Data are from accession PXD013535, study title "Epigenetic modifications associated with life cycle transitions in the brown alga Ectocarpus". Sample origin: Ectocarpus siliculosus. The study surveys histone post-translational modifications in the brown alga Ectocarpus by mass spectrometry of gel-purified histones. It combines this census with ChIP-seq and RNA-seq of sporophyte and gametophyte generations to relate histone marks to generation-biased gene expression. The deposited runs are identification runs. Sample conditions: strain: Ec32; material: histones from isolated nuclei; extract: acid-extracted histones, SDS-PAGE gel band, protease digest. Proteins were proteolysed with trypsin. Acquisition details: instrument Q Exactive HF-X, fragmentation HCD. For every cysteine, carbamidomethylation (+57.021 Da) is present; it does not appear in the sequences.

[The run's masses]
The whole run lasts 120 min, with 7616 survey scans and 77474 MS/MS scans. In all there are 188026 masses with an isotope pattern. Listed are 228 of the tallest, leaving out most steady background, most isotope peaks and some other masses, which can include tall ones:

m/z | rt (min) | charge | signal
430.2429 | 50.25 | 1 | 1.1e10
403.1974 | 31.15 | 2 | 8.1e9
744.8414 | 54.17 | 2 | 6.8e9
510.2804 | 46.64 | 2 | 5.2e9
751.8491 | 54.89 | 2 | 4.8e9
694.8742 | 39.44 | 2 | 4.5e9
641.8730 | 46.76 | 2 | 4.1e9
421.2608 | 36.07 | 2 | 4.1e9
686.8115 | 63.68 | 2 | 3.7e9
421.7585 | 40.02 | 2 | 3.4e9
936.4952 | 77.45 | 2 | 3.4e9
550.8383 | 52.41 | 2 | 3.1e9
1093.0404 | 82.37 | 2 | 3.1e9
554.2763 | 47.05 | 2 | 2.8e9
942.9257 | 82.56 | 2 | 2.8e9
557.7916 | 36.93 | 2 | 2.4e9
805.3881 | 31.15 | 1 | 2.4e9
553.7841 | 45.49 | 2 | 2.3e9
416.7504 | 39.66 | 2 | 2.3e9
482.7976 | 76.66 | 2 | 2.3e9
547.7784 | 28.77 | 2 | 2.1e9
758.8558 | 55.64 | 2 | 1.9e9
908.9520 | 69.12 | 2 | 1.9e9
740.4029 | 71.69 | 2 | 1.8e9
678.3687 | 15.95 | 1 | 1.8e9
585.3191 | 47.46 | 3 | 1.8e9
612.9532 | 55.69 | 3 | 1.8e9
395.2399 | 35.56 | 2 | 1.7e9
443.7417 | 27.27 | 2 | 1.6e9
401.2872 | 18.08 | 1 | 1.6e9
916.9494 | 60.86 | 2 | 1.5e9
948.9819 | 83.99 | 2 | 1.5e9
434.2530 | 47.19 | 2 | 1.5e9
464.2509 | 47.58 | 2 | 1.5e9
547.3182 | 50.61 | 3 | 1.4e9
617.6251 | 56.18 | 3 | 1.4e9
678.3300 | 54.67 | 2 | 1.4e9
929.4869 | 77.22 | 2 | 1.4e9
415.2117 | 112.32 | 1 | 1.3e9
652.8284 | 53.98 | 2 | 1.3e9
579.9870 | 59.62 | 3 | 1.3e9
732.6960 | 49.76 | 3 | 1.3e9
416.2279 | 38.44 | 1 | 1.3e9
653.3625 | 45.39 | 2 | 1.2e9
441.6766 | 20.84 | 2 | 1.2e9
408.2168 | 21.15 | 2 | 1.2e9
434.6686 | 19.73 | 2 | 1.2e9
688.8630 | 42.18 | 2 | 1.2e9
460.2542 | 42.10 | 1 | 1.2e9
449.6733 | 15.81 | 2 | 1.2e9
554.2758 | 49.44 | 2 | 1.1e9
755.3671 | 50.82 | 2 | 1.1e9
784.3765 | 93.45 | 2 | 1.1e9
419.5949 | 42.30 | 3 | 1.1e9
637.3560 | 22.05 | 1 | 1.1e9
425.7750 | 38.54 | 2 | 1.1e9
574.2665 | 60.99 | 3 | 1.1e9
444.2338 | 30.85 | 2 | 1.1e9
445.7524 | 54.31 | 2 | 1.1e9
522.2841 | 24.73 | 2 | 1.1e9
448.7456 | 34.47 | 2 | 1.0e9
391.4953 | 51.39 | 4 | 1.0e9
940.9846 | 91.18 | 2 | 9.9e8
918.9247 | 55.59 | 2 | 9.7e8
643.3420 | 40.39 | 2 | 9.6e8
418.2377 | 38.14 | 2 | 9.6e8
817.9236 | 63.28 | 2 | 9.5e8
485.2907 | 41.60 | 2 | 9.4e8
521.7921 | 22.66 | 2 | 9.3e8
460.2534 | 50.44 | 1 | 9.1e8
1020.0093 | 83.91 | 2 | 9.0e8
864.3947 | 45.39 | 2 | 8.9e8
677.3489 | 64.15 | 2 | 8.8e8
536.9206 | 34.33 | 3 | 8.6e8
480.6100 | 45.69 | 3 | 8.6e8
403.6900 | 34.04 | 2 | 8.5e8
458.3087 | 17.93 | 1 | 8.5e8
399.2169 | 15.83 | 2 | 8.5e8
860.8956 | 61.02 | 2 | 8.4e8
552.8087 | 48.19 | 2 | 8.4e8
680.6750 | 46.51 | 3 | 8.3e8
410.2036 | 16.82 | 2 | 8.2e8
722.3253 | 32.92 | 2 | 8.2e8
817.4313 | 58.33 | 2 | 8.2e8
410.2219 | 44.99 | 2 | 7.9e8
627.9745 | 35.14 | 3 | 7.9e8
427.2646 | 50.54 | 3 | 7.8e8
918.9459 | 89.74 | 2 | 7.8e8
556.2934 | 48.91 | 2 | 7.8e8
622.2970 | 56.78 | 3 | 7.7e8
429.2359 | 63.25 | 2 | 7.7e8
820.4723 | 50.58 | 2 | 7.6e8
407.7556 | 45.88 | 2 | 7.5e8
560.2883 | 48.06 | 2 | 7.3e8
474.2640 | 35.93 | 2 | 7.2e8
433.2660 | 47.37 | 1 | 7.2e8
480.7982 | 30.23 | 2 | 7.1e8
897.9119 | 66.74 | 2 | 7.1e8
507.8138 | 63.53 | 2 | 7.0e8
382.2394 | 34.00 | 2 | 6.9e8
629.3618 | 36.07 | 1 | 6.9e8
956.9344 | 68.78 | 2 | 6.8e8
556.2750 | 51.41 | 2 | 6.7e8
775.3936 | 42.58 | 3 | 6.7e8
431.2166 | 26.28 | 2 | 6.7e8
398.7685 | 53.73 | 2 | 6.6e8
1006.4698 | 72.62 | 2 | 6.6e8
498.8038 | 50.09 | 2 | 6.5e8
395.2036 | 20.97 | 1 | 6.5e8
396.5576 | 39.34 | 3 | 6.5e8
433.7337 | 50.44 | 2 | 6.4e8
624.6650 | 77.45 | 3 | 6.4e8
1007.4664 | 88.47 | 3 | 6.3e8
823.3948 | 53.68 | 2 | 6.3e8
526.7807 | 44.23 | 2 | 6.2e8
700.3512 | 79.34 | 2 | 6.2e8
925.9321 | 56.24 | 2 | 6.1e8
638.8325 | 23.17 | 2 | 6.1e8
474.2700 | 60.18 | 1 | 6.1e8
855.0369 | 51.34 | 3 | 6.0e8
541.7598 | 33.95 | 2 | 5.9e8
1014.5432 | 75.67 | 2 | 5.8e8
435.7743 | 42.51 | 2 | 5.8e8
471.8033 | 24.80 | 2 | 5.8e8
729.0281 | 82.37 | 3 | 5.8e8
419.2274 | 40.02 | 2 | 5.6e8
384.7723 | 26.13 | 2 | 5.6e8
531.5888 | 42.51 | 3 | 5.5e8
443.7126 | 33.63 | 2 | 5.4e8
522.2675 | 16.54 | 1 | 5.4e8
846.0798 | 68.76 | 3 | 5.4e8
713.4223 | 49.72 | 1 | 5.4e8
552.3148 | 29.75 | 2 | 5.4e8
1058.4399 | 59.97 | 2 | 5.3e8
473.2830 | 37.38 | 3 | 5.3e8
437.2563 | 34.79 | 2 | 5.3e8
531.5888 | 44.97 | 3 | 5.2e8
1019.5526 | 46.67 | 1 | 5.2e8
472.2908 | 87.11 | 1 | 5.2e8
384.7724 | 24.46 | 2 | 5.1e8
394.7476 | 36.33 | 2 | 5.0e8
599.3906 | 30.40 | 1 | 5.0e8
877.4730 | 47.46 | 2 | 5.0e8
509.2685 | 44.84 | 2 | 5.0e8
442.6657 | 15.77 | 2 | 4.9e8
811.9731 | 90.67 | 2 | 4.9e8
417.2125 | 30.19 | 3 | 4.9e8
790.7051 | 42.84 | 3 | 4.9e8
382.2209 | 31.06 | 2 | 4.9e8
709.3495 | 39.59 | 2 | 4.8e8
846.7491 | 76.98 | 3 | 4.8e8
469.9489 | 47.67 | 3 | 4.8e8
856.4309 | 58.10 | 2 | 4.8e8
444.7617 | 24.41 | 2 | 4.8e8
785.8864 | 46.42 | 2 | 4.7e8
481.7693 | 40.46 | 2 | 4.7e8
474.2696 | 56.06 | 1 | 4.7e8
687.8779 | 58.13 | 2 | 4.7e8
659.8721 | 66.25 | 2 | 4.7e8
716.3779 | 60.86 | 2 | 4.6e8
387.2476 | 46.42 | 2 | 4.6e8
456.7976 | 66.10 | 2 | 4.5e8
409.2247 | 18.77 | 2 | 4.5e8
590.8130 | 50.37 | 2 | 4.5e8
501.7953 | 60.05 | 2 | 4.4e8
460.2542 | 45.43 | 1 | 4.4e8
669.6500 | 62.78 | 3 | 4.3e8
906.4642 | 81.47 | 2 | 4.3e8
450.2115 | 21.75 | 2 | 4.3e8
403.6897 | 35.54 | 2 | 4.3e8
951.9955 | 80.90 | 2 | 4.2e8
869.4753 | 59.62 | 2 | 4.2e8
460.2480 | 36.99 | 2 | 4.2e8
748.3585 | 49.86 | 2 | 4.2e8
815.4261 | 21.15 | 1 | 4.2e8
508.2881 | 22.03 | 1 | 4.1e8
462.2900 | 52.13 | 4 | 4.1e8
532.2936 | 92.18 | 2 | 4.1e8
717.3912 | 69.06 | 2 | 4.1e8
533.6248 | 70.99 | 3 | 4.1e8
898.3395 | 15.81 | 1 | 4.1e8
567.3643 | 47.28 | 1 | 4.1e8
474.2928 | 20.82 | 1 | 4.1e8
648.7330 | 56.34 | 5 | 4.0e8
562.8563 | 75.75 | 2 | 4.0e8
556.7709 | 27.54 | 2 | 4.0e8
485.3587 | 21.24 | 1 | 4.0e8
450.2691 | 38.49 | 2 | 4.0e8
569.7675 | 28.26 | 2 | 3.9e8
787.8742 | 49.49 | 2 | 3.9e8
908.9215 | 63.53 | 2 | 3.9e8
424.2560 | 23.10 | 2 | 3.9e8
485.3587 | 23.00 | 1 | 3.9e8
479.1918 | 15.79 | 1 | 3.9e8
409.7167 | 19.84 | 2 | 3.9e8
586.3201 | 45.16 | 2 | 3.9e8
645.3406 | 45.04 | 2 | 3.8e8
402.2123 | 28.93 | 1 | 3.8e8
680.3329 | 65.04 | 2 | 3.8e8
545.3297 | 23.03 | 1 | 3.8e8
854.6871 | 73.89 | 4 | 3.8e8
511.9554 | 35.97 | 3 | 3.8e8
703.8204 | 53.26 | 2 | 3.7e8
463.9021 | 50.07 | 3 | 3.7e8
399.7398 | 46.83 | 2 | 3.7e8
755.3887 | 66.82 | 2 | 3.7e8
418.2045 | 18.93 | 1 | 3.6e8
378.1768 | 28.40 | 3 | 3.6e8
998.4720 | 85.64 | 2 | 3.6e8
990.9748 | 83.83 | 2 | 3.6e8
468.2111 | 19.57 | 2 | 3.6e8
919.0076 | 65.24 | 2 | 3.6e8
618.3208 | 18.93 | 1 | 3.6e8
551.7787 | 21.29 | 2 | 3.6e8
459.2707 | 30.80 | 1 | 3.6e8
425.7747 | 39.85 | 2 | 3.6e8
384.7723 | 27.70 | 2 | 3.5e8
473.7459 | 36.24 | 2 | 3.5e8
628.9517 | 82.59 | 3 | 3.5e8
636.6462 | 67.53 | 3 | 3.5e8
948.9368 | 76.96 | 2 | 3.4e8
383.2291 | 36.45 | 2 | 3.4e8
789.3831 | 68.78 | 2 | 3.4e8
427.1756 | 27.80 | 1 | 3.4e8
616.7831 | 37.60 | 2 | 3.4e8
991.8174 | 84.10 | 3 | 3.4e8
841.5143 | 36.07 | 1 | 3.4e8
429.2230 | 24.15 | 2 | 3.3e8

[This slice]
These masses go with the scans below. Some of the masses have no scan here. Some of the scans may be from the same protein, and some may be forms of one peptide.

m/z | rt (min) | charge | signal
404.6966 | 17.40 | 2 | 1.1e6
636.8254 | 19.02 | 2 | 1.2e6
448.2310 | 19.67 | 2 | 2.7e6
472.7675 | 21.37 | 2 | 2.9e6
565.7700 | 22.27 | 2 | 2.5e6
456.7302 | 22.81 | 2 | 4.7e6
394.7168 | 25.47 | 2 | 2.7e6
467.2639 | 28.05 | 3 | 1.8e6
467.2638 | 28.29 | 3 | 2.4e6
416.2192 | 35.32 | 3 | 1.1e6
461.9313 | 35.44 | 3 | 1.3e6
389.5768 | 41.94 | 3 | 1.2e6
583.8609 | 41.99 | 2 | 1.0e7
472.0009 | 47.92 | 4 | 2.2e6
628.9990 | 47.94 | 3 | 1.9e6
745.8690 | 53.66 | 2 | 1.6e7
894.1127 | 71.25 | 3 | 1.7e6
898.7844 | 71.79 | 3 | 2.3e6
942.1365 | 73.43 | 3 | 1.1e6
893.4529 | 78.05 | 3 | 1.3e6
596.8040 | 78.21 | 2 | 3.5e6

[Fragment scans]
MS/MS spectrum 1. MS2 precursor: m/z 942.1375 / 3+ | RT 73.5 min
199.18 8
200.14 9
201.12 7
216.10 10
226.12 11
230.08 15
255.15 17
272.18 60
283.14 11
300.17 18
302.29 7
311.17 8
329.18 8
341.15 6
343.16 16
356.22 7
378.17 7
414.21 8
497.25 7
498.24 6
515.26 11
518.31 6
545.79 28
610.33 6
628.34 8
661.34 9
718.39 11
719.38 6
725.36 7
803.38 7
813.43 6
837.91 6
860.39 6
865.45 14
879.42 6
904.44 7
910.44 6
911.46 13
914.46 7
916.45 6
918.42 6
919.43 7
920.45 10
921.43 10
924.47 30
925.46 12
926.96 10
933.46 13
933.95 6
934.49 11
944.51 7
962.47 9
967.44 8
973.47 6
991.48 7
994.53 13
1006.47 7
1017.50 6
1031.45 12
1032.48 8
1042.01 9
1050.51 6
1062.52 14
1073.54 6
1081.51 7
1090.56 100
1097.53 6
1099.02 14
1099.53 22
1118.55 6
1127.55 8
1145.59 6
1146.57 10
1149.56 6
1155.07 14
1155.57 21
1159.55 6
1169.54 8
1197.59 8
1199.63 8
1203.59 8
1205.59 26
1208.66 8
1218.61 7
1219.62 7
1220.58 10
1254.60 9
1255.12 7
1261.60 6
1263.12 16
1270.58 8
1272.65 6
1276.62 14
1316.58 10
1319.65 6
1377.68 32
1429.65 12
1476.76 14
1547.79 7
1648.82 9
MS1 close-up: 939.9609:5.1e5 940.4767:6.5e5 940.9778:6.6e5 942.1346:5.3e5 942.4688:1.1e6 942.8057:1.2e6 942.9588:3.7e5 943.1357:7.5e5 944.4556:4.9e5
Candidates:
  WINTLNTEGFTAVTADPQFAENTRK: confident
Fragment annotation: y9 (1090.56), a2 (272.18), y12 (1377.68), y9++ (545.79), y10 (1205.59), y20++ isotope (1099.53), y21++ (1155.57), b2 (300.17), y23++ (1263.12), y13 (1476.76), y11 (1276.62), y20++ (1099.02), y7 (865.45), y6 (718.39), b4 (515.26), internal PQ (226.12), y21-H2O++ (1146.57), y17++ (926.96), internal NT (216.10), y23-NH3++ (1254.60), y19++ (1042.01), y15 (1648.82), y22-NH3++ (1197.59), b5 (628.34), internal INT (329.18), b3 (414.21), internal INT-H2O (311.17), y14 (1547.79), b6-NH3 (725.36), y8++ (497.25), y18++ (991.48), internal VT (201.12), b5-H2O (610.33), y4 (518.31), y24++ (1319.65), y9-NH3 (1073.54), b10-NH3 (1159.55), internal DPQ (341.15)

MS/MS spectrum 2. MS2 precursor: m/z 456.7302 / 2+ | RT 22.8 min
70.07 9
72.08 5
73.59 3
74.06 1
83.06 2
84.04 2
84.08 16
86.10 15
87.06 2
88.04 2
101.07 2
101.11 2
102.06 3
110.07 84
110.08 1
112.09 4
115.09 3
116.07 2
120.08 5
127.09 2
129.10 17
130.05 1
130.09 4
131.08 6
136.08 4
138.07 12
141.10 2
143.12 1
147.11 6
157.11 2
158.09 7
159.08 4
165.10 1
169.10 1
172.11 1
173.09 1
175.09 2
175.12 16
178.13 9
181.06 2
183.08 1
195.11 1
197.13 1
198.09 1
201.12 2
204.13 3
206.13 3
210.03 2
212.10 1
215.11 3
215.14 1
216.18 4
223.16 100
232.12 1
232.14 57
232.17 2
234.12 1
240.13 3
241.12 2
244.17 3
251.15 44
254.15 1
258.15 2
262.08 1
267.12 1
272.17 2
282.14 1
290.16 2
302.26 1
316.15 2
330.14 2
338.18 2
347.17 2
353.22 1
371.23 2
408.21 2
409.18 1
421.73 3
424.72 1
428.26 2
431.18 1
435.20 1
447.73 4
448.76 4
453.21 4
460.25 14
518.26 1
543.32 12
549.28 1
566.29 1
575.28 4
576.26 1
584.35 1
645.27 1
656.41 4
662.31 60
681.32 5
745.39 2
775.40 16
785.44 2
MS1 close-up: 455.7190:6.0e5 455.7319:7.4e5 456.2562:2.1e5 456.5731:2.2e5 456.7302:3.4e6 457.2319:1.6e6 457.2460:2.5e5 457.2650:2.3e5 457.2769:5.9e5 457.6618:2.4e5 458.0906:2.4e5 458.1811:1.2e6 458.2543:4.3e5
Candidates:
  HISDLDGR: confident
Fragment annotation: a2 (223.16), Imm-H (110.07), y6 (662.31), y2 (232.14), b2 (251.15), y7 (775.40), y1 (175.12), Imm-L/I (86.10), y4 (460.25), y1-NH3 (158.09), b6 (681.32), Imm-R-NH3 (112.09), prec-H2O++ (447.73), y5 (575.28), b4 (453.21), y2-NH3 (215.11), y3-NH3 (330.14), y1-H2O (157.11), Imm-D (88.04), internal ISD (316.15), internal IS (201.12), y3 (347.17), b3 (338.18), internal SDLD (431.18), b4-H2O (435.20), b5 (566.29)

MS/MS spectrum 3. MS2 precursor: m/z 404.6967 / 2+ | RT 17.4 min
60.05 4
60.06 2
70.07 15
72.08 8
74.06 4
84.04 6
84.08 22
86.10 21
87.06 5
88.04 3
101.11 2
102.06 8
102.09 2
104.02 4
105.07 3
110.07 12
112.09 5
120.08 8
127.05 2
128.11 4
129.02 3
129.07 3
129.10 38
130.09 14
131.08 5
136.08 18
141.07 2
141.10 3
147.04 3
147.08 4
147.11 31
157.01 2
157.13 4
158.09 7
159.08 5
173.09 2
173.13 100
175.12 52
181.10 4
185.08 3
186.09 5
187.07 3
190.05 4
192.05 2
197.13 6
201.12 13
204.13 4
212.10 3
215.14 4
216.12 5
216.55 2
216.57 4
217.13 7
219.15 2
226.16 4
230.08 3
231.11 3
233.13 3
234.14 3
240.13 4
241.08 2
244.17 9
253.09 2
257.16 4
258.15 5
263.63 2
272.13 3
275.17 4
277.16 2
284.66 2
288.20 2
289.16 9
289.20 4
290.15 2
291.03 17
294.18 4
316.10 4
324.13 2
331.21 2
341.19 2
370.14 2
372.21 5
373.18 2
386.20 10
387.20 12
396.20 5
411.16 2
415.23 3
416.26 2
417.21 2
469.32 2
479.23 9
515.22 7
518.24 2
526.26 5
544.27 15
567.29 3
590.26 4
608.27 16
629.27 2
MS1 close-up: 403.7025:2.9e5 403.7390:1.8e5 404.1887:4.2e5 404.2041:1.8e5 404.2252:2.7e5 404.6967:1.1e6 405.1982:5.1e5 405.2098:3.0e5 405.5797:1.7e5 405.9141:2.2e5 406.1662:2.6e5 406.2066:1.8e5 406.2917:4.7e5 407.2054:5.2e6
Candidates:
  SIEGM[Oxidation]QK: possible
Fragment annotation: a2 (173.13), y1-H2O (129.10), y1 (147.11), Imm-K-NH3 (84.08), Imm-L/I (86.10), y5 (608.27), y5-CH4SO (544.27), y1-NH3 (130.09), b2 (201.12), y4 (479.23), Imm-E (102.06), Imm-E-H2O (84.04), y2-NH3 (258.15), y5-H2O (590.26), y2 (275.17), y2-H2O (257.16), a1 (60.05), y4-CH4SO (415.23), Imm-K (101.11)

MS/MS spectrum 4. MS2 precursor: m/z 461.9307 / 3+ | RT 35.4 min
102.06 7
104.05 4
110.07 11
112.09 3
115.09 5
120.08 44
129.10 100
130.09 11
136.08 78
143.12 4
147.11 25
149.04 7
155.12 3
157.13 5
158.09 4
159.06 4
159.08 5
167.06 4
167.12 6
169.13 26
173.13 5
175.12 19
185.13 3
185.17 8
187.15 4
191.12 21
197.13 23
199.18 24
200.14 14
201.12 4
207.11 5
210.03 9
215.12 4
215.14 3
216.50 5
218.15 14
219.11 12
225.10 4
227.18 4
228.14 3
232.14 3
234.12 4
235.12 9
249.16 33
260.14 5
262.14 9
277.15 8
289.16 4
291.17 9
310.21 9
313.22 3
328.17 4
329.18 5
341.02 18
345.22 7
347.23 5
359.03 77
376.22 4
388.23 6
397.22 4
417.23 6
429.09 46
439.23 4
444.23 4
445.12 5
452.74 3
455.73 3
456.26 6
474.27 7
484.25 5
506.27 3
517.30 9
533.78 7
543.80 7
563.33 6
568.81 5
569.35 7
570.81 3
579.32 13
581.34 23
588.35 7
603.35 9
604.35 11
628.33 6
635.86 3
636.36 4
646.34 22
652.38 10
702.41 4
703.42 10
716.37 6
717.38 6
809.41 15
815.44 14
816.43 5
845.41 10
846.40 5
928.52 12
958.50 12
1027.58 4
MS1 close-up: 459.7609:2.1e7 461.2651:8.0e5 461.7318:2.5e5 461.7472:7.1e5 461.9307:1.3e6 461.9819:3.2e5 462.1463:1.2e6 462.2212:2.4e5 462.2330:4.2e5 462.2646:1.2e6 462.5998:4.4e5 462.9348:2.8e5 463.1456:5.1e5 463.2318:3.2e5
Candidates:
  KMPVLYAPHTVK: confident
Fragment annotation: y1-H2O (129.10), Imm-Y (136.08), y1 (147.11), y5 (581.34), y7 (815.44), y8 (928.52), y1-NH3 (130.09), Imm-H (110.07), y6 (652.38), internal PVL (310.21), y5++ (291.17), b5 (569.35), y5-H2O (563.33), b4 (456.26), b2 (260.14), y3 (347.23), internal MPV (328.17), Imm-M (104.05), b4-NH3 (439.23), internal VLY (376.22)

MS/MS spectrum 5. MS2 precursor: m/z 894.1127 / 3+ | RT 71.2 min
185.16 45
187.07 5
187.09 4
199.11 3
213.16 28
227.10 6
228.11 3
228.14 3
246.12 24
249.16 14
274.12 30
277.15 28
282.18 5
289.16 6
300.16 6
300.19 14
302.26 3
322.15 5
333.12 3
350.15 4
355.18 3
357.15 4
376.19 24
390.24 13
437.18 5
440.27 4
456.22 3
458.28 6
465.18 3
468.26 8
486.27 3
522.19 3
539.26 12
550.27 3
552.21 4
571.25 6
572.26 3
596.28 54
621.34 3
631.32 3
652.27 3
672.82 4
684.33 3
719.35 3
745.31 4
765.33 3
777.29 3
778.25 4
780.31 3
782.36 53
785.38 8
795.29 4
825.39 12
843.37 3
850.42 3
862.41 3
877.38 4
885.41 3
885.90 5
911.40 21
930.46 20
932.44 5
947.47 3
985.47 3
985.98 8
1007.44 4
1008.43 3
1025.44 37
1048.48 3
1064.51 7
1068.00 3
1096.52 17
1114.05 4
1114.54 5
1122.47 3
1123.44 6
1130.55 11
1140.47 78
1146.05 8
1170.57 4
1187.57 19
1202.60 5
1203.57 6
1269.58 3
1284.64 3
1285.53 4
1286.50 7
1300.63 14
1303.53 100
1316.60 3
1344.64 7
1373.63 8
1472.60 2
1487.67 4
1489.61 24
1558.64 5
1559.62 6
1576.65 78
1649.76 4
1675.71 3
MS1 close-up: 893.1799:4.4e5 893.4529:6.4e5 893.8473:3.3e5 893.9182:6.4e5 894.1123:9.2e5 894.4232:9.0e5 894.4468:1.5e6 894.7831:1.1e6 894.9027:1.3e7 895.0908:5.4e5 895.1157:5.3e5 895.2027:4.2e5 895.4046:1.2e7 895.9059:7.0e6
Candidates:
  IYLVGM[Oxidation]QPLPDHPGGAAELVCEAAR: probable
Fragment annotation: b2 (277.15), y18++ (930.46), y21++ (1096.52), a2 (249.16), y13 (1300.63), b3 (390.24), y16++ (825.39), y19-NH3++ (985.98), y22++ (1146.05), y21-CH4SO++ (1064.51), y12 (1203.57), y23++ (1202.60), y16 (1649.76), y22-CH4SO++ (1114.05), y8 (947.47), y20++ (1068.00), y14++ (719.35)
Probable co-eluting peptide: LVSWYDNEWGYSNR, charge 2, m/z 894.90; its peaks: b2 (213.16), y2 (289.16), b3 (300.19), y3 (376.19), b4 (486.27), y4 (539.26), y5 (596.28), y6 (782.36), y7 (911.40), b8 (1007.44), y8 (1025.44), y9 (1140.47), y10 (1303.53), y11 (1489.61), y12 (1576.65), y13 (1675.71)

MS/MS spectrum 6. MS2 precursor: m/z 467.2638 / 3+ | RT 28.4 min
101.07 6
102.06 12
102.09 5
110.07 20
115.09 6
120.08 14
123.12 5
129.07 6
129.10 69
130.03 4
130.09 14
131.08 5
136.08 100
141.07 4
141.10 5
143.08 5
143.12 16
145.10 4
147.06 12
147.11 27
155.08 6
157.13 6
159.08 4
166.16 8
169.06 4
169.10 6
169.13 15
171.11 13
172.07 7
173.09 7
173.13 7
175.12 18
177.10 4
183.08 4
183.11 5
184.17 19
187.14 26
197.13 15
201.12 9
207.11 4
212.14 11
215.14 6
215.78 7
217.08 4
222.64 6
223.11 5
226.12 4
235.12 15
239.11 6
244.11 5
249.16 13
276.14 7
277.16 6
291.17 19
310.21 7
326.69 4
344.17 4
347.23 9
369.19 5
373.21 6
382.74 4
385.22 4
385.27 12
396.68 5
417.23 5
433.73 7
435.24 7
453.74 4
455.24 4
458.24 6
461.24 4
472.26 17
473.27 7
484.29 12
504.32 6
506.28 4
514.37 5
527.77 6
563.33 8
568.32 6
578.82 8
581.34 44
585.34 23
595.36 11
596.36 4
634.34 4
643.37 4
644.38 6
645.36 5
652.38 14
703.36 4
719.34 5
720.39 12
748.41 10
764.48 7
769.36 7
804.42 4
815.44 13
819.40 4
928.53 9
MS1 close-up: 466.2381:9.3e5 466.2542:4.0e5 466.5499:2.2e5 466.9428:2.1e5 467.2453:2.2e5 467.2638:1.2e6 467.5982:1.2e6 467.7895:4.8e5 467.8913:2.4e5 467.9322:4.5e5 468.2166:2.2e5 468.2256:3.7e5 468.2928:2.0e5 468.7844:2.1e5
Compared with scan 4, the neutral mass is about 16.00 Da heavier. Shared peaks include scan 4's y1, y3, y5, y5++, y6, y7 and y8. Moved by the same mass: that scan's b2 to 276.14, b4 to 472.26, b5 to 585.34.
Candidates:
  KM[Oxidation]PVLYAPHTVK: confident
Fragment annotation: Imm-Y (136.08), y1-H2O (129.10), y5 (581.34), y1 (147.11), b5 (585.34), Imm-H (110.07), y5++ (291.17), b4 (472.26), y1-NH3 (130.09), y6 (652.38), y7 (815.44), y4 (484.29), b2-CH4SO (212.14), b6 (748.41), y8 (928.53), y3 (347.23), y5-H2O (563.33), b2 (276.14), internal PVL (310.21), internal PHTV (435.24), b5-NH3 (568.32), b4-NH3 (455.24), internal M[Oxidation]PV (344.17), y6++ (326.69)

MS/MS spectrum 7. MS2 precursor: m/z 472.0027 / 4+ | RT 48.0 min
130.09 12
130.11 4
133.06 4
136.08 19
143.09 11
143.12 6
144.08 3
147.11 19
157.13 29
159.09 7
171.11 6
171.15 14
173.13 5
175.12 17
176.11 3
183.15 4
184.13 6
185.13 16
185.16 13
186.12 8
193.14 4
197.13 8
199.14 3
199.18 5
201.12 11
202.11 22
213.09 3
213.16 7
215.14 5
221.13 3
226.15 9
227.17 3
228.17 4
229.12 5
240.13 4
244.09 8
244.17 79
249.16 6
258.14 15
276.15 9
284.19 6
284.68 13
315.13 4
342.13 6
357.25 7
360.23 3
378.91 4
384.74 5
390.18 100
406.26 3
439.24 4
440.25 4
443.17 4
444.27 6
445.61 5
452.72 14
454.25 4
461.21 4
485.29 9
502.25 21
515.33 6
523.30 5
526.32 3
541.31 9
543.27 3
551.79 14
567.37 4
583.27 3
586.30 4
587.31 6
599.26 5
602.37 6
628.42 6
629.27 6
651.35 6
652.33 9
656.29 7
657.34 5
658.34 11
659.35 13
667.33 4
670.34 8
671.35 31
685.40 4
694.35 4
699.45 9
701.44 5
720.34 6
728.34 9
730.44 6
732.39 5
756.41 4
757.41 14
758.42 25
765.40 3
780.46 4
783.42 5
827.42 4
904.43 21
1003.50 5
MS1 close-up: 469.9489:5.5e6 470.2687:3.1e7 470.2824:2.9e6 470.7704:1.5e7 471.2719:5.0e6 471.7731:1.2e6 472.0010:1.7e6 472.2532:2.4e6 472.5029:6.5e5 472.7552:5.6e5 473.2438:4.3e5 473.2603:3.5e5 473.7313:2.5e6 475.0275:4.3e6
Candidates:
  VKTPDEIVVGNWRDEK: confident
Fragment annotation: y8++ (502.25), y7 (904.43), y1 (147.11), y2-H2O (258.14), y7++ (452.72), y9++ (551.79), y1-NH3 (130.09), y2 (276.15), b6-H2O (652.33), b6 (670.34), Imm-W (159.09), b5-H2O (523.30), y8 (1003.50), b7 (783.42), b2 (228.17), b7-H2O (765.40), y9-NH3++ (543.27)

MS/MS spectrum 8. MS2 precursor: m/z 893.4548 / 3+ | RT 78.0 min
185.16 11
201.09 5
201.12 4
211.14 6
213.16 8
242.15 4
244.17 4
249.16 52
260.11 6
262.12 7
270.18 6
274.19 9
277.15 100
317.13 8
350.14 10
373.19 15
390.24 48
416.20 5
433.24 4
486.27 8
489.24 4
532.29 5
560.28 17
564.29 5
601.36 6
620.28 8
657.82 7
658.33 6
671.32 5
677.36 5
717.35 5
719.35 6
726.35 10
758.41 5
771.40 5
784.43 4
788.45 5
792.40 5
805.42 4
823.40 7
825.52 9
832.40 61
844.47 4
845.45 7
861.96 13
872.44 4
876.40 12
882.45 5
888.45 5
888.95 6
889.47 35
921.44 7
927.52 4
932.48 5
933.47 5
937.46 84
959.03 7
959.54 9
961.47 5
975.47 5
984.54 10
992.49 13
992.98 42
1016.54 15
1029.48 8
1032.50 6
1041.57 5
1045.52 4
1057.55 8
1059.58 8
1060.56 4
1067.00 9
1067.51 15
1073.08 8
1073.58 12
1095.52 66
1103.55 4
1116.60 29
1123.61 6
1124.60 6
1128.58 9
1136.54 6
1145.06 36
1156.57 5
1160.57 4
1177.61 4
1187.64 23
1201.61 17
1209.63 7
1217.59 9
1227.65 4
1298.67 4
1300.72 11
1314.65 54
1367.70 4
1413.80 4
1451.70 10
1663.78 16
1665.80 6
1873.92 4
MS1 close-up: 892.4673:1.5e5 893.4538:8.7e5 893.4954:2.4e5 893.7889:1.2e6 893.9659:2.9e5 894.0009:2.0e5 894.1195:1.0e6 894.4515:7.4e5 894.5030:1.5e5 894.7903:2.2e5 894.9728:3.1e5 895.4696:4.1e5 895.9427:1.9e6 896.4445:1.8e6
Relative to scan 5, the neutral mass is about 1.97 Da lighter. Recurring here: that scan's b2 and b3. Shifted by that mass, divided by the ion's charge: that scan's y20++ to 1067.00, y21++ to 1095.52, y22++ to 1145.06, y23++ to 1201.61.
Candidates:
  IYLVGMQPLPDHPGGAAELVCE[Methyl]AAR: likely
  IYLVGMQPLPDHPGGAAELVCEAAR[Methyl]: unlikely
Fragment annotation under the best match: b2 (277.15), y18++ (937.46), y21++ (1095.52), y16++ (832.40), y13 (1314.65), a2 (249.16), b3 (390.24), y19-NH3++ (992.98), y22++ (1145.06), y23++ (1201.61), internal PLPDH (560.28), y16 (1663.78), y20++ isotope (1067.51), internal LVC (373.19), y19-H2O++ (992.49), internal LV-CO (185.16), y14++ (726.35), y14 (1451.70), internal PDH (350.14), y20++ (1067.00), y12 (1217.59), internal GMQ (317.13), internal LV (213.16), y5 (620.28), b11-H2O (1209.63), y13++ (657.82), y16-H2O++ (823.40), internal MQ (260.11), y6 (719.35), y17++ (888.95), internal PL (211.14), internal LVG (270.18), y9 (1032.50), y22-NH3++ (1136.54), internal AE (201.09), y8 (961.47), y14-H2O++ (717.35), b6 (677.36), b7 (805.42), y11 (1160.57), y10 (1103.55), y18 (1873.92), internal YLVG (433.24), b11 (1227.65)

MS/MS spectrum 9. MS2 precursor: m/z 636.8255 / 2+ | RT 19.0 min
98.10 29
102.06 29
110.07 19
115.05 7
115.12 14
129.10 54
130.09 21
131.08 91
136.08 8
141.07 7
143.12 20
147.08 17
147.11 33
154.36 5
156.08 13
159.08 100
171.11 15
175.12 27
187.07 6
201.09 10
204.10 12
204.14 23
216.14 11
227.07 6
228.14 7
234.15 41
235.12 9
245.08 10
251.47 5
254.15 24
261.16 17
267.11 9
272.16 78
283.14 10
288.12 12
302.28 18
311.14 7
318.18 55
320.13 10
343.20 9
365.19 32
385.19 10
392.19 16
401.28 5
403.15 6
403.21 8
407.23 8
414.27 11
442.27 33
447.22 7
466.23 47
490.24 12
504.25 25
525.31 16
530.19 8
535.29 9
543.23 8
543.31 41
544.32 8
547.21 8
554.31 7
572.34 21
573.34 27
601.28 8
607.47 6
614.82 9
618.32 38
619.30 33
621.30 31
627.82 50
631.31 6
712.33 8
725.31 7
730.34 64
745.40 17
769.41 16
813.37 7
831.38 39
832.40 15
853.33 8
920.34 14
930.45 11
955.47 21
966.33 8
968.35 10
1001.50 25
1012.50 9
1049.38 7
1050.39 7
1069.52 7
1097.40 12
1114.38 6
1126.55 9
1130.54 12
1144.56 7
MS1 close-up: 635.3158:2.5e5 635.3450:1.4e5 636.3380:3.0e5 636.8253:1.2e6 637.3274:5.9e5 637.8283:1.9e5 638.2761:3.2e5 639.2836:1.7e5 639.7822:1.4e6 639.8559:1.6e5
Candidates:
  K[Methyl]EAVTPEGEGGGK: probable
  KE[Methyl]AVTPEGEGGGK: unlikely
Fragment annotation under the best match: b2 (272.16), y8 (730.34), y4 (318.18), y1-H2O (129.10), prec-H2O++ (627.82), b5 (543.31), y9 (831.38), y1 (147.11), b4 (442.27), Imm-E (102.06), y11 (1001.50), y6 (504.25), b2-H2O (254.15), y2 (204.14), y1-NH3 (130.09), b9 (955.47), y3 (261.16), b5-H2O (525.31), b7 (769.41), a1 (115.12), y12 (1130.54), y10 (930.45), a4 (414.27), b3 (343.20), b10 (1012.50), b12 (1126.55), y8-H2O (712.33), y5 (447.22), b11 (1069.52), y9-H2O (813.37)

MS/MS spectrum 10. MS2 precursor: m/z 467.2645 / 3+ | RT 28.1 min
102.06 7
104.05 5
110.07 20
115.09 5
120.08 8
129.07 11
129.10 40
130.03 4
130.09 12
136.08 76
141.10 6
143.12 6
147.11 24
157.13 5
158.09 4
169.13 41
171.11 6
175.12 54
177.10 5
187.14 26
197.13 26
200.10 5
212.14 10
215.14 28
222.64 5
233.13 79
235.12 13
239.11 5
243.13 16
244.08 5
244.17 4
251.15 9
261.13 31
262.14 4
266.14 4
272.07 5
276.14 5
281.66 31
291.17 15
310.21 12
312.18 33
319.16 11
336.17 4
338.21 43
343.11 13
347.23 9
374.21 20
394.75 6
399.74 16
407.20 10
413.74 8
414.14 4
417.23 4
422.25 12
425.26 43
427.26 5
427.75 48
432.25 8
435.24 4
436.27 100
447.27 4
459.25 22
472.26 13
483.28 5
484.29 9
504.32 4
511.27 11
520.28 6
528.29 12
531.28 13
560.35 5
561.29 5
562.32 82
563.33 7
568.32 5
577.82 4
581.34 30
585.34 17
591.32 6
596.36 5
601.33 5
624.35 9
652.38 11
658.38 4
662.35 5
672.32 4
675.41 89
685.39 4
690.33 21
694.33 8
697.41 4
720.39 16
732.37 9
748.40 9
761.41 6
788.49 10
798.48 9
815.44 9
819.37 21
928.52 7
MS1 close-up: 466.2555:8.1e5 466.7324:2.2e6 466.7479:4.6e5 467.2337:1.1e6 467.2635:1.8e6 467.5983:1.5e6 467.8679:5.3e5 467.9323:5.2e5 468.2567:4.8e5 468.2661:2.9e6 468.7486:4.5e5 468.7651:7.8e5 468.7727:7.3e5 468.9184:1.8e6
The same precursor as scan 6 and at about the same time. Recurring here: that scan's y1, y3, y4, y5, y5++, y6, y7 and y8.
Candidates:
  KM[Oxidation]PVLYAPHTVK: confident
Fragment annotation: Imm-Y (136.08), y1-H2O (129.10), y5 (581.34), y1 (147.11), Imm-H (110.07), b5 (585.34), y5++ (291.17), b4 (472.26), y1-NH3 (130.09), y6 (652.38), b2-CH4SO (212.14), y7 (815.44), b6 (748.40), y4 (484.29), y3 (347.23), y5-H2O (563.33), y8 (928.52), Imm-M (104.05), b5-NH3 (568.32), b2 (276.14)

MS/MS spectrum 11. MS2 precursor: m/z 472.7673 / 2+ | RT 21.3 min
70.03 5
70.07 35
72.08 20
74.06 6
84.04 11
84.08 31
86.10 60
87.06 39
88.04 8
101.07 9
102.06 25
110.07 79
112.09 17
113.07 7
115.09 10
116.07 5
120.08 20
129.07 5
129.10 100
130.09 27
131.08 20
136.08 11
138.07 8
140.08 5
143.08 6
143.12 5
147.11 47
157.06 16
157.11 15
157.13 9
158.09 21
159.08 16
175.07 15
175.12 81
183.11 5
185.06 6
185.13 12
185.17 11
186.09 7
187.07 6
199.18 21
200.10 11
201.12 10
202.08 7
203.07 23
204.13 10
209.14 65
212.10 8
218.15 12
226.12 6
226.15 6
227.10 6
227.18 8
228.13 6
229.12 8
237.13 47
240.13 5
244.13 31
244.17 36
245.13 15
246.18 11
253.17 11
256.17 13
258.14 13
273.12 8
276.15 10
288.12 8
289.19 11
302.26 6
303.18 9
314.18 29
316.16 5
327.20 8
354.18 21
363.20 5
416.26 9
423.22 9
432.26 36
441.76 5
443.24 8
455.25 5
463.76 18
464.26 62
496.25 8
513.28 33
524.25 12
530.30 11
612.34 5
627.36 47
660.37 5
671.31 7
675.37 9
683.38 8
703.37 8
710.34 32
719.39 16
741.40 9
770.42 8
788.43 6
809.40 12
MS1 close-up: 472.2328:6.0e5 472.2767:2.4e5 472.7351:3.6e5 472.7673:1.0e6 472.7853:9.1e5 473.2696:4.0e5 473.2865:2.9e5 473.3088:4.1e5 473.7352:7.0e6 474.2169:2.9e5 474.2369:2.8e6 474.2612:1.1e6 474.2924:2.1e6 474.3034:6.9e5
Candidates:
  RQLDVASR: confident
Fragment annotation: y1 (175.12), prec-NH3++ (464.26), Imm-L/I (86.10), y4 (432.26), b4 (513.28), y1-NH3 (158.09), Imm-V (72.08), prec-H2O++ (463.76), Imm-R-NH3 (112.09), y2-NH3 (245.13), y1-H2O (157.11), internal VAS (258.14), Imm-Q-NH3 (84.04), Imm-Q (101.07), b6 (683.38), b4-NH3 (496.25), Imm-D (88.04), b7 (770.42), y7 (788.43), y6 (660.37), b5 (612.34), internal VAS-H2O (240.13), y3-NH3 (316.16)
Probable co-eluting peptide: HVTGEFEK, charge 2, m/z 473.74; its peaks: y1 (147.11), b2 (237.13), y3 (423.22), b5 (524.25), b6 (671.31), y6 (710.34), y7 (809.40)

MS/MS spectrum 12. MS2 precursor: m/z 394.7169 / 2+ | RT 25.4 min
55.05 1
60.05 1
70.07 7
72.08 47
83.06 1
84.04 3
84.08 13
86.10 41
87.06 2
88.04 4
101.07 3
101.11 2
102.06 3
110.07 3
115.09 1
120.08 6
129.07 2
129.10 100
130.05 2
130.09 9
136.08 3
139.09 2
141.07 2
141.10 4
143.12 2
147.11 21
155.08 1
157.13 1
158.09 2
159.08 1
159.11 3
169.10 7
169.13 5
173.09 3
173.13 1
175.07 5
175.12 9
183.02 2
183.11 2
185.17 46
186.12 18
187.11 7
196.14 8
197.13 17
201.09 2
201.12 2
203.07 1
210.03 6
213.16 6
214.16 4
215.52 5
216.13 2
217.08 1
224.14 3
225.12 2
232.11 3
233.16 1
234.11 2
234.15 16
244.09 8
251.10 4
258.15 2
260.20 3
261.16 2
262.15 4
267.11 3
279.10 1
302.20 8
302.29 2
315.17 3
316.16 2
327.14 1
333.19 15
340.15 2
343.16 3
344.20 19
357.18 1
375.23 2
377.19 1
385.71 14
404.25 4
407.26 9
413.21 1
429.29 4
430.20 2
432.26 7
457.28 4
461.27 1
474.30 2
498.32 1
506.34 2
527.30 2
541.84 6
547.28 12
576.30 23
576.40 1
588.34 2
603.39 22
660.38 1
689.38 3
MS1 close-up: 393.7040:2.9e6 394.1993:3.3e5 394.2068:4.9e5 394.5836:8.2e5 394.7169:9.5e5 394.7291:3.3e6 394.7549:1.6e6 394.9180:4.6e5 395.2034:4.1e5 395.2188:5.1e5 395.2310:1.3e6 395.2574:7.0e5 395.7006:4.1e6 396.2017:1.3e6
Against scan 11, the neutral mass is about 156.10 Da lighter. The peaks in common include that scan's y1, y4 and y6. Shifted by that mass: scan 11's b4 to 357.18 (b3 here).
Candidates:
  QLDVASR: confident
Fragment annotation: Imm-V (72.08), Imm-L/I (86.10), y3 (333.19), prec-H2O++ (385.71), y5 (547.28), y1 (175.12), y4 (432.26), y2 (262.15), Imm-D (88.04), a2 (214.16), a1 (101.07), b2-H2O (224.14), Imm-Q-NH3 (84.04), b2-NH3 (225.12), b3-NH3 (340.15), y1-NH3 (158.09), internal VAS (258.15), y3-NH3 (316.16), Imm-S (60.05), b3 (357.18), y6 (660.38)

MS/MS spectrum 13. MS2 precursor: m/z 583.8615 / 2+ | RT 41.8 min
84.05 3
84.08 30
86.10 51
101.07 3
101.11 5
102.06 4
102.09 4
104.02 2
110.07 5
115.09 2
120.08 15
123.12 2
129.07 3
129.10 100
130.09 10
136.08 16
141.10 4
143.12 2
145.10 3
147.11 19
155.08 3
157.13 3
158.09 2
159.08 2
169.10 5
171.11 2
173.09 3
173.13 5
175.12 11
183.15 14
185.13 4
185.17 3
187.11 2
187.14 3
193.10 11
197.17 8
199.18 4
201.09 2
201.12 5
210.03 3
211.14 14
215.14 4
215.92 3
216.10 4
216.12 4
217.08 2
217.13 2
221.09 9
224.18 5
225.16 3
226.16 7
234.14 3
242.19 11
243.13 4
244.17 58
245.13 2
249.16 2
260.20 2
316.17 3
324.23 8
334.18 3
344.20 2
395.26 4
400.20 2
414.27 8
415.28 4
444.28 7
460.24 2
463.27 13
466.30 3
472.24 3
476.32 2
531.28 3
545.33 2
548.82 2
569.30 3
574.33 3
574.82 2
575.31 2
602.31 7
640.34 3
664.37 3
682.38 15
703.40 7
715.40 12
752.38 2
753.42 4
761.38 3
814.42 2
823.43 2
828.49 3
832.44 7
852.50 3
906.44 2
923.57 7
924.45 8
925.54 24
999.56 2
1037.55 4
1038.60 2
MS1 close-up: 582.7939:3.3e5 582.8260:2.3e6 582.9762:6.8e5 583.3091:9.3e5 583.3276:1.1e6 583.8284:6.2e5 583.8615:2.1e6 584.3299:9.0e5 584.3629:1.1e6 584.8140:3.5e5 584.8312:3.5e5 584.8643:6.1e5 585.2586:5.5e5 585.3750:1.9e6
Candidates:
  KLPIIAATDPK: confident
Fragment annotation: y1-H2O (129.10), y2 (244.17), Imm-L/I (86.10), Imm-K-NH3 (84.08), y9 (925.54), y1 (147.11), y9++ (463.27), y7 (715.40), b2 (242.19), y1-NH3 (130.09), internal LPI (324.23), y6 (602.31), y2-H2O (226.16), a1 (101.11), b2-H2O (224.18), internal PIIA (395.26), internal PIIAA (466.30), y5 (531.28), b2-NH3 (225.16), y4 (460.24)

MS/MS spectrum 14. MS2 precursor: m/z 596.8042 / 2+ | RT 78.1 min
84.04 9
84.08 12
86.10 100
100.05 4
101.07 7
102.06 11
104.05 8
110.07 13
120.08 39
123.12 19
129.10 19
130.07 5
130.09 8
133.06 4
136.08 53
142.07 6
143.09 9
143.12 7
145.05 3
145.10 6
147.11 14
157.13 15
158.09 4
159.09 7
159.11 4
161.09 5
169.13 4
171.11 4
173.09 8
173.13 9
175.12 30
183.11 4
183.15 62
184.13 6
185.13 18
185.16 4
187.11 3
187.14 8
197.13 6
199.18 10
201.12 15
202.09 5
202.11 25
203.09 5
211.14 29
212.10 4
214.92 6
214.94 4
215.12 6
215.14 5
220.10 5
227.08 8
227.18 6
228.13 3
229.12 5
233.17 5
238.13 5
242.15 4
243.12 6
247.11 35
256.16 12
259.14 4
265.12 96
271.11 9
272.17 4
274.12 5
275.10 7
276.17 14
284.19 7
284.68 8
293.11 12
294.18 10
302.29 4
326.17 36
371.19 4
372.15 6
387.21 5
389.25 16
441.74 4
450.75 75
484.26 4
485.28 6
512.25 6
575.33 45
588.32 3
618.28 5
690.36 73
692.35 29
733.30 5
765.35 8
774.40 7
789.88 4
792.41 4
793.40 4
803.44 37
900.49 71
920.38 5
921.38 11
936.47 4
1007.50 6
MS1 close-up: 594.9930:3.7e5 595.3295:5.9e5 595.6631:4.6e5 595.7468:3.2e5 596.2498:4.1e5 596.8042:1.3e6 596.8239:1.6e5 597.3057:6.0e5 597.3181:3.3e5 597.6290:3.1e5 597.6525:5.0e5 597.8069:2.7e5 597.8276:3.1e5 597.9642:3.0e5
Candidates:
  EYPLDWITR: confident
Fragment annotation: Imm-L/I (86.10), a2 (265.12), y7++ (450.75), y5 (690.36), y7 (900.49), internal PL-CO (183.15), Imm-Y (136.08), y4 (575.33), y6 (803.44), internal PLD (326.17), y1 (175.12), internal PL (211.14), y3 (389.25), internal LD-CO (201.12), y2 (276.17), b2 (293.11), a1 (102.06), Imm-E-H2O (84.04), internal IT-CO (187.14), b2-H2O (275.10), Imm-W (159.09), b3-H2O (372.15), internal PLDW (512.25), internal IT-H2O (197.13), internal IT (215.14), internal LD (229.12), y1-NH3 (158.09), y2-NH3 (259.14), y7-H2O++ (441.74)

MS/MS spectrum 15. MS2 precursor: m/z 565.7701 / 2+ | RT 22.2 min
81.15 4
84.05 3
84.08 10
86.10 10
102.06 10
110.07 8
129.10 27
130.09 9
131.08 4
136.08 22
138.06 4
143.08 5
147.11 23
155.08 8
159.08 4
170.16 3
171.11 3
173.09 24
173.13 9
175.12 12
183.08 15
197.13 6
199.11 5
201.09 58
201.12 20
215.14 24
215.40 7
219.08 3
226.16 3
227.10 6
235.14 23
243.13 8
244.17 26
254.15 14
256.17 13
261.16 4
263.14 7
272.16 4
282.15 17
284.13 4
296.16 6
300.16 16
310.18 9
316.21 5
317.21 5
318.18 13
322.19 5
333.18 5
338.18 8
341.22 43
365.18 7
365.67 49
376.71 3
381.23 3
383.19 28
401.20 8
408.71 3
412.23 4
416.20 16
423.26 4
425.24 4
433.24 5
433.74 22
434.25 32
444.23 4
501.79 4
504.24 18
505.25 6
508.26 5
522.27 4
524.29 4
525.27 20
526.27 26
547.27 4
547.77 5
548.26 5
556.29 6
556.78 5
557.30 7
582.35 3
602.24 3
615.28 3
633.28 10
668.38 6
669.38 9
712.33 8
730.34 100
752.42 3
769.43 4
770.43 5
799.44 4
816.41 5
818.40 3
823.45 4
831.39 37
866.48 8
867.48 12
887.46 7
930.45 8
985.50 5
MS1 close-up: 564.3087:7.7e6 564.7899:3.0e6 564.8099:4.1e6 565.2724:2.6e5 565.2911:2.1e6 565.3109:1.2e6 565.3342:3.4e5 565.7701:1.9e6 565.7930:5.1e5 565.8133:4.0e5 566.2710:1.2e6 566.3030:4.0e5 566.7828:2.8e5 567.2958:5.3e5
Against scan 9, the neutral mass is about 142.11 Da lighter. Recurring here: that scan's y1, y3, y4, y6, y8, y9 and y10. Moved by the same mass: scan 9's b3 to 201.09 (b2 here), b4 to 300.16 (b3 here), b5 to 401.20 (b4 here).
Candidates:
  EAVTPEGEGGGK: confident
Fragment annotation: y8 (730.34), b2 (201.09), y8++ (365.67), y9 (831.39), b4-H2O (383.19), y1-H2O (129.10), a2 (173.09), y1 (147.11), internal VT (201.12), y6 (504.24), b3-H2O (282.15), y9++ (416.20), b3 (300.16), b2-H2O (183.08), y4 (318.18), a1 (102.06), y7 (633.28), Imm-K-NH3 (84.08), internal VT-CO (173.13), y1-NH3 (130.09), y10 (930.45), b4 (401.20), y8-H2O (712.33), internal PE (227.10), internal TP (199.11), a3 (272.16), y3 (261.16), internal PEG (284.13), internal AV (171.11), y7-H2O (615.28), Imm-E-H2O (84.05)

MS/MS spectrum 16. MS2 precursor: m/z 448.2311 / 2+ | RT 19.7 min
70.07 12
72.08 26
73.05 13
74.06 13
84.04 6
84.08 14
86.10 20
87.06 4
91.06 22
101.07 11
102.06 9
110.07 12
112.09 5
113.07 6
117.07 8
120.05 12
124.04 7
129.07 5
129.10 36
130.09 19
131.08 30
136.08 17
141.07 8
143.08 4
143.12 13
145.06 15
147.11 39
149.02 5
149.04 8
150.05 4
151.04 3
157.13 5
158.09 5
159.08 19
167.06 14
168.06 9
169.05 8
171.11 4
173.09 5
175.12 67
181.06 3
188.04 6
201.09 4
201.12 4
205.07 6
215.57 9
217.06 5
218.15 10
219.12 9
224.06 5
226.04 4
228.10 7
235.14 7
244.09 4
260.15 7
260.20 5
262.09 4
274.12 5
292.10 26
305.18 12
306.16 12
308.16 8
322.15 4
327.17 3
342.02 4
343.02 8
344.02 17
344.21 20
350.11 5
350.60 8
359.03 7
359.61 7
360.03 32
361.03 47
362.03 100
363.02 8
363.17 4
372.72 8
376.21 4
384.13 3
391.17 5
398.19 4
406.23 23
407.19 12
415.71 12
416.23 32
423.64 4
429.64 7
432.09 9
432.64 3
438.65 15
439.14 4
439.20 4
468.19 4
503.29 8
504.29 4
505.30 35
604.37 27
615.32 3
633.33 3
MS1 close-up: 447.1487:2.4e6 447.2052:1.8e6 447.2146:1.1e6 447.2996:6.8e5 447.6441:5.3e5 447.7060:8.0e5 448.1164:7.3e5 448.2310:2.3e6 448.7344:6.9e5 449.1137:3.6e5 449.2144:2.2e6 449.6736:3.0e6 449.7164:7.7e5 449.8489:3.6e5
Candidates:
  SGM[Oxidation]VVTSAK: confident
Fragment annotation: y1 (147.11), y1-H2O (129.10), y5 (505.30), prec-CH4SO++ (416.23), y6 (604.37), Imm-V (72.08), b3 (292.10), y4 (406.23), y7-CH4SO++ (344.21), y1-NH3 (130.09), b2 (145.06), Imm-K-NH3 (84.08), Imm-T (74.06), y3 (305.18), y2 (218.15), a2 (117.07), b3-CH4SO (228.10), b4 (391.17), y7++ (376.21), y2-NH3 (201.12), a4 (363.17), b4-CH4SO (327.17)

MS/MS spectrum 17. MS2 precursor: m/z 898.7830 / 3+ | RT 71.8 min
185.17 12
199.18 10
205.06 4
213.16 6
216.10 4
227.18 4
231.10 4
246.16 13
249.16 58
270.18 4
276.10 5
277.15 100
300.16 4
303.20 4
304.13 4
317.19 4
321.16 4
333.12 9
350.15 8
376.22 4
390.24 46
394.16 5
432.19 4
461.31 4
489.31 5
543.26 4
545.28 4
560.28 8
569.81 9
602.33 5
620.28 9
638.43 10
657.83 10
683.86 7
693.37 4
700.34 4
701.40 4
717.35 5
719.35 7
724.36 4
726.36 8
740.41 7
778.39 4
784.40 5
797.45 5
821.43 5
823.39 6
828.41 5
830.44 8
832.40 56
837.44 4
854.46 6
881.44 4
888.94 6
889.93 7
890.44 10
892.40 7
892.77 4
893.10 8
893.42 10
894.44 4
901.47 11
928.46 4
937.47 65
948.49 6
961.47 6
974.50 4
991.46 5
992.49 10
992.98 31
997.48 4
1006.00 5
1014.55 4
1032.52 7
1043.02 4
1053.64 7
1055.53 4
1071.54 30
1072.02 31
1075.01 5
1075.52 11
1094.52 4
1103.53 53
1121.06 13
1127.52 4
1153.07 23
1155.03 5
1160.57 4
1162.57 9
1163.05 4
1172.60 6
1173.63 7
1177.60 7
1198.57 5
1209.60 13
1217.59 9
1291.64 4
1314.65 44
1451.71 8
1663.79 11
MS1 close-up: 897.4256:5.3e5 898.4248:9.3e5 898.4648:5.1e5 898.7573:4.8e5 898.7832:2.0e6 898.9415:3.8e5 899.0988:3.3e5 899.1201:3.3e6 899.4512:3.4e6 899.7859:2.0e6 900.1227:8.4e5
Against scan 5, this peptide measures about 14.01 Da heavier. Shared peaks include scan 5's b2 and b3. Shifted by that mass, divided by the ion's charge: that scan's y8 to 961.47, y12 to 1217.59, y13 to 1314.65, y14++ to 726.36, y16 to 1663.79.
Candidates:
  IYLVGM[Oxidation]QPLPDHPGGAAELVCE[Methyl]AAR: probable
Fragment annotation: b2 (277.15), y18++ (937.47), a2 (249.16), y16++ (832.40), y21++ (1103.53), b3 (390.24), y13 (1314.65), y19-NH3++ (992.98), y22++ (1153.07), y22-CH4SO++ (1121.06), y2 (246.16), y23++ (1209.60), internal LV-CO (185.17), y16 (1663.79), y20++ isotope (1075.52), y19-H2O++ (992.49), y13++ (657.83), y12 (1217.59), y5 (620.28), internal GM[Oxidation]Q (333.12), y14++ (726.36), internal PLPDH (560.28), y14 (1451.71), internal PDH (350.15), prec-NH3+++ (893.10), y9 (1032.52), y6 (719.35), y23-CH4SO++ (1177.60), y17++ (888.94), y8 (961.47), internal LV (213.16), y14-H2O++ (717.35), y20++ (1075.01), internal M[Oxidation]Q (276.10), b7 (821.43), b4 (489.31), a4 (461.31), y3 (317.19), y20-CH4SO++ (1043.02), internal YLV (376.22), internal GM[Oxidation] (205.06), y18-H2O++ (928.46), internal VGM[Oxidation]Q (432.19), y11 (1160.57), y21-H2O++ (1094.52), internal VGM[Oxidation] (304.13), b6 (693.37), internal LVG (270.18)

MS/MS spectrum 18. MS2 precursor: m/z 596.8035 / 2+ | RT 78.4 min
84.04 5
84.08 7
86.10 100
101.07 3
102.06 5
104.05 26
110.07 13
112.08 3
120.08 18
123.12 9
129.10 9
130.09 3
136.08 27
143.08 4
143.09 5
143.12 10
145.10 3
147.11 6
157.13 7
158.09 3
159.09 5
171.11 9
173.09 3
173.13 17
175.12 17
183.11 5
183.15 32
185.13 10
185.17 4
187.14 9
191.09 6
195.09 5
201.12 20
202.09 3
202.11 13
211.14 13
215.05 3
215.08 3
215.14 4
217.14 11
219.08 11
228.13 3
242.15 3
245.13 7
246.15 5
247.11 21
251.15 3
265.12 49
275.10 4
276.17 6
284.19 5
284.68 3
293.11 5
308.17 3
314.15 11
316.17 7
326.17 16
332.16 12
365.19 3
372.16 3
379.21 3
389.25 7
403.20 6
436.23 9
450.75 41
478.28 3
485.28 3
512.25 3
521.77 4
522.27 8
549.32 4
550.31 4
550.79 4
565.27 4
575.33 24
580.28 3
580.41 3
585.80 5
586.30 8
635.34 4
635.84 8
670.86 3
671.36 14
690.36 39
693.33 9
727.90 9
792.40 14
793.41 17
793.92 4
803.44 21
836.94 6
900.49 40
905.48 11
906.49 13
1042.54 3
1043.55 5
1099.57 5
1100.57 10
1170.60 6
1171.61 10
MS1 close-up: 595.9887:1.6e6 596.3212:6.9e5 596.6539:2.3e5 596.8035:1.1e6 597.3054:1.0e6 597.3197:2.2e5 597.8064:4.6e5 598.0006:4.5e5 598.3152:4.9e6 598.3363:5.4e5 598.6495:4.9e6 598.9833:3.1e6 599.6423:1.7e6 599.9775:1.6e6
Same precursor as scan 14 and at about the same time. The peaks in common include that scan's y1, y2, y3, y4, y5, y6, y7 and y7++.
Candidates:
  EYPLDWITR: confident
Fragment annotation: Imm-L/I (86.10), a2 (265.12), y7++ (450.75), y7 (900.49), y5 (690.36), Imm-Y (136.08), y4 (575.33), y6 (803.44), y1 (175.12), internal PLD (326.17), y3 (389.25), y2 (276.17), Imm-W (159.09), b2 (293.11), Imm-E-H2O (84.04), a1 (102.06), b2-H2O (275.10), b3-H2O (372.16), internal PLDW (512.25), y1-NH3 (158.09)

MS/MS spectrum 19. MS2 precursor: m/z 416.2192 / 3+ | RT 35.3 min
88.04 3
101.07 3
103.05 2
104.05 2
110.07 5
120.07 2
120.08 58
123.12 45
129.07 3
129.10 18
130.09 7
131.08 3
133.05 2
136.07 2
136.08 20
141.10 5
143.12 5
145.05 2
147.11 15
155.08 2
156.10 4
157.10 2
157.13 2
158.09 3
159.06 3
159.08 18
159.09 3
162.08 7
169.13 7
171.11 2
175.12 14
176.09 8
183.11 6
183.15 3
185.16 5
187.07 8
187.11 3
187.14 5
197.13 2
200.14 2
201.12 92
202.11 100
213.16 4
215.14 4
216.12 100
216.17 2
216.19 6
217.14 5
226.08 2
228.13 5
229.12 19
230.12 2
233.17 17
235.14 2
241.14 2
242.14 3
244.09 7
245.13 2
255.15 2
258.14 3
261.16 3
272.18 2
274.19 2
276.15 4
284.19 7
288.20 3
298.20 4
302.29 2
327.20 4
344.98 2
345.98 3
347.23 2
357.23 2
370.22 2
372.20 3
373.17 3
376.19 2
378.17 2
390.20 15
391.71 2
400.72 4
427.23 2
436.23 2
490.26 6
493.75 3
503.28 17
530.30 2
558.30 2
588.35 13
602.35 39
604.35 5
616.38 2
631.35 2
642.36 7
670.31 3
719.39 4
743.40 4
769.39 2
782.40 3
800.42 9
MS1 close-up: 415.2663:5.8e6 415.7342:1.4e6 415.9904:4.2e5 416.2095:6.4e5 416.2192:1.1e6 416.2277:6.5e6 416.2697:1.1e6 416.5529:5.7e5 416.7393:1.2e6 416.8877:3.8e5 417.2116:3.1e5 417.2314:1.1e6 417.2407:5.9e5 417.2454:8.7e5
Candidates:
  FLDAGTGTHSLK: confident
Fragment annotation: Imm-F (120.08), y1-H2O (129.10), a2 (233.17), y1 (147.11), y8 (800.42), y6 (642.36), y1-NH3 (130.09), Imm-H (110.07), y8++ (400.72), y7 (743.40), Imm-D (88.04), b2 (261.16), y7++ (372.20), y10++ (493.75), y9-H2O++ (427.23), y9++ (436.23), y3 (347.23), b3 (376.19), y8-H2O++ (391.71)

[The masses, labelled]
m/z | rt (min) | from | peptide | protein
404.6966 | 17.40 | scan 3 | SIEGM[Oxidation]QK (uncertain) | Methyltransferase type 11 domain-containing protein (D7FMQ8), if the peptide is right
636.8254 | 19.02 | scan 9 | K[Methyl]EAVTPEGEGGGK (site uncertain) | Methyltransferase type 11 domain-containing protein (D7FMQ8)
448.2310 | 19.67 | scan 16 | SGM[Oxidation]VVTSAK | Methyltransferase type 11 domain-containing protein (D7FMQ8)
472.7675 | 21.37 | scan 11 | RQLDVASR | Methyltransferase type 11 domain-containing protein (D7FMQ8)
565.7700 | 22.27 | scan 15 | EAVTPEGEGGGK | Methyltransferase type 11 domain-containing protein (D7FMQ8)
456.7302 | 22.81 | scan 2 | HISDLDGR | Methyltransferase type 11 domain-containing protein (D7FMQ8)
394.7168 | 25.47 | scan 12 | QLDVASR | Methyltransferase type 11 domain-containing protein (D7FMQ8)
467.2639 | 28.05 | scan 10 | KM[Oxidation]PVLYAPHTVK | Methyltransferase type 11 domain-containing protein (D7FMQ8)
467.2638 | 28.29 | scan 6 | KM[Oxidation]PVLYAPHTVK | Methyltransferase type 11 domain-containing protein (D7FMQ8)
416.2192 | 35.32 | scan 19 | FLDAGTGTHSLK | Methyltransferase type 11 domain-containing protein (D7FMQ8)
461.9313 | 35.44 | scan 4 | KMPVLYAPHTVK | Methyltransferase type 11 domain-containing protein (D7FMQ8)
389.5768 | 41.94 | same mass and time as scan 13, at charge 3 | KLPIIAATDPK | Methyltransferase type 11 domain-containing protein (D7FMQ8)
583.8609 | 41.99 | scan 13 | KLPIIAATDPK | Methyltransferase type 11 domain-containing protein (D7FMQ8)
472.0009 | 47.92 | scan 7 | VKTPDEIVVGNWRDEK | Methyltransferase type 11 domain-containing protein (D7FMQ8)
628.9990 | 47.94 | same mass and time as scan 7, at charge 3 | VKTPDEIVVGNWRDEK | Methyltransferase type 11 domain-containing protein (D7FMQ8)
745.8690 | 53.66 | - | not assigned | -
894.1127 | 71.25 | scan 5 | IYLVGM[Oxidation]QPLPDHPGGAAELVCEAAR | Methyltransferase type 11 domain-containing protein (D7FMQ8)
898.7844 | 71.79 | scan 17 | IYLVGM[Oxidation]QPLPDHPGGAAELVCE[Methyl]AAR | Methyltransferase type 11 domain-containing protein (D7FMQ8)
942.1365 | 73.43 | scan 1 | WINTLNTEGFTAVTADPQFAENTRK | Methyltransferase type 11 domain-containing protein (D7FMQ8)
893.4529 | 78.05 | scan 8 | IYLVGMQPLPDHPGGAAELVCE[Methyl]AAR (site uncertain) | Methyltransferase type 11 domain-containing protein (D7FMQ8)
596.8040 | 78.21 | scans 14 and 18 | EYPLDWITR | Methyltransferase type 11 domain-containing protein (D7FMQ8)

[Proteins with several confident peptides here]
- Scans 1, 2, 4, 5, 6, 7, 8, 9, 10, 11, 12, 13, 14, 15, 16, 17, 18 and 19: 13 peptides of Methyltransferase type 11 domain-containing protein (Esi_0017_0197, D7FMQ8). These scans cover residues 84-120, 126-141, 185-209, 225-233, 238-277, 285-292 and 327-339 of its 358 residues. Scan 3 may belong here too.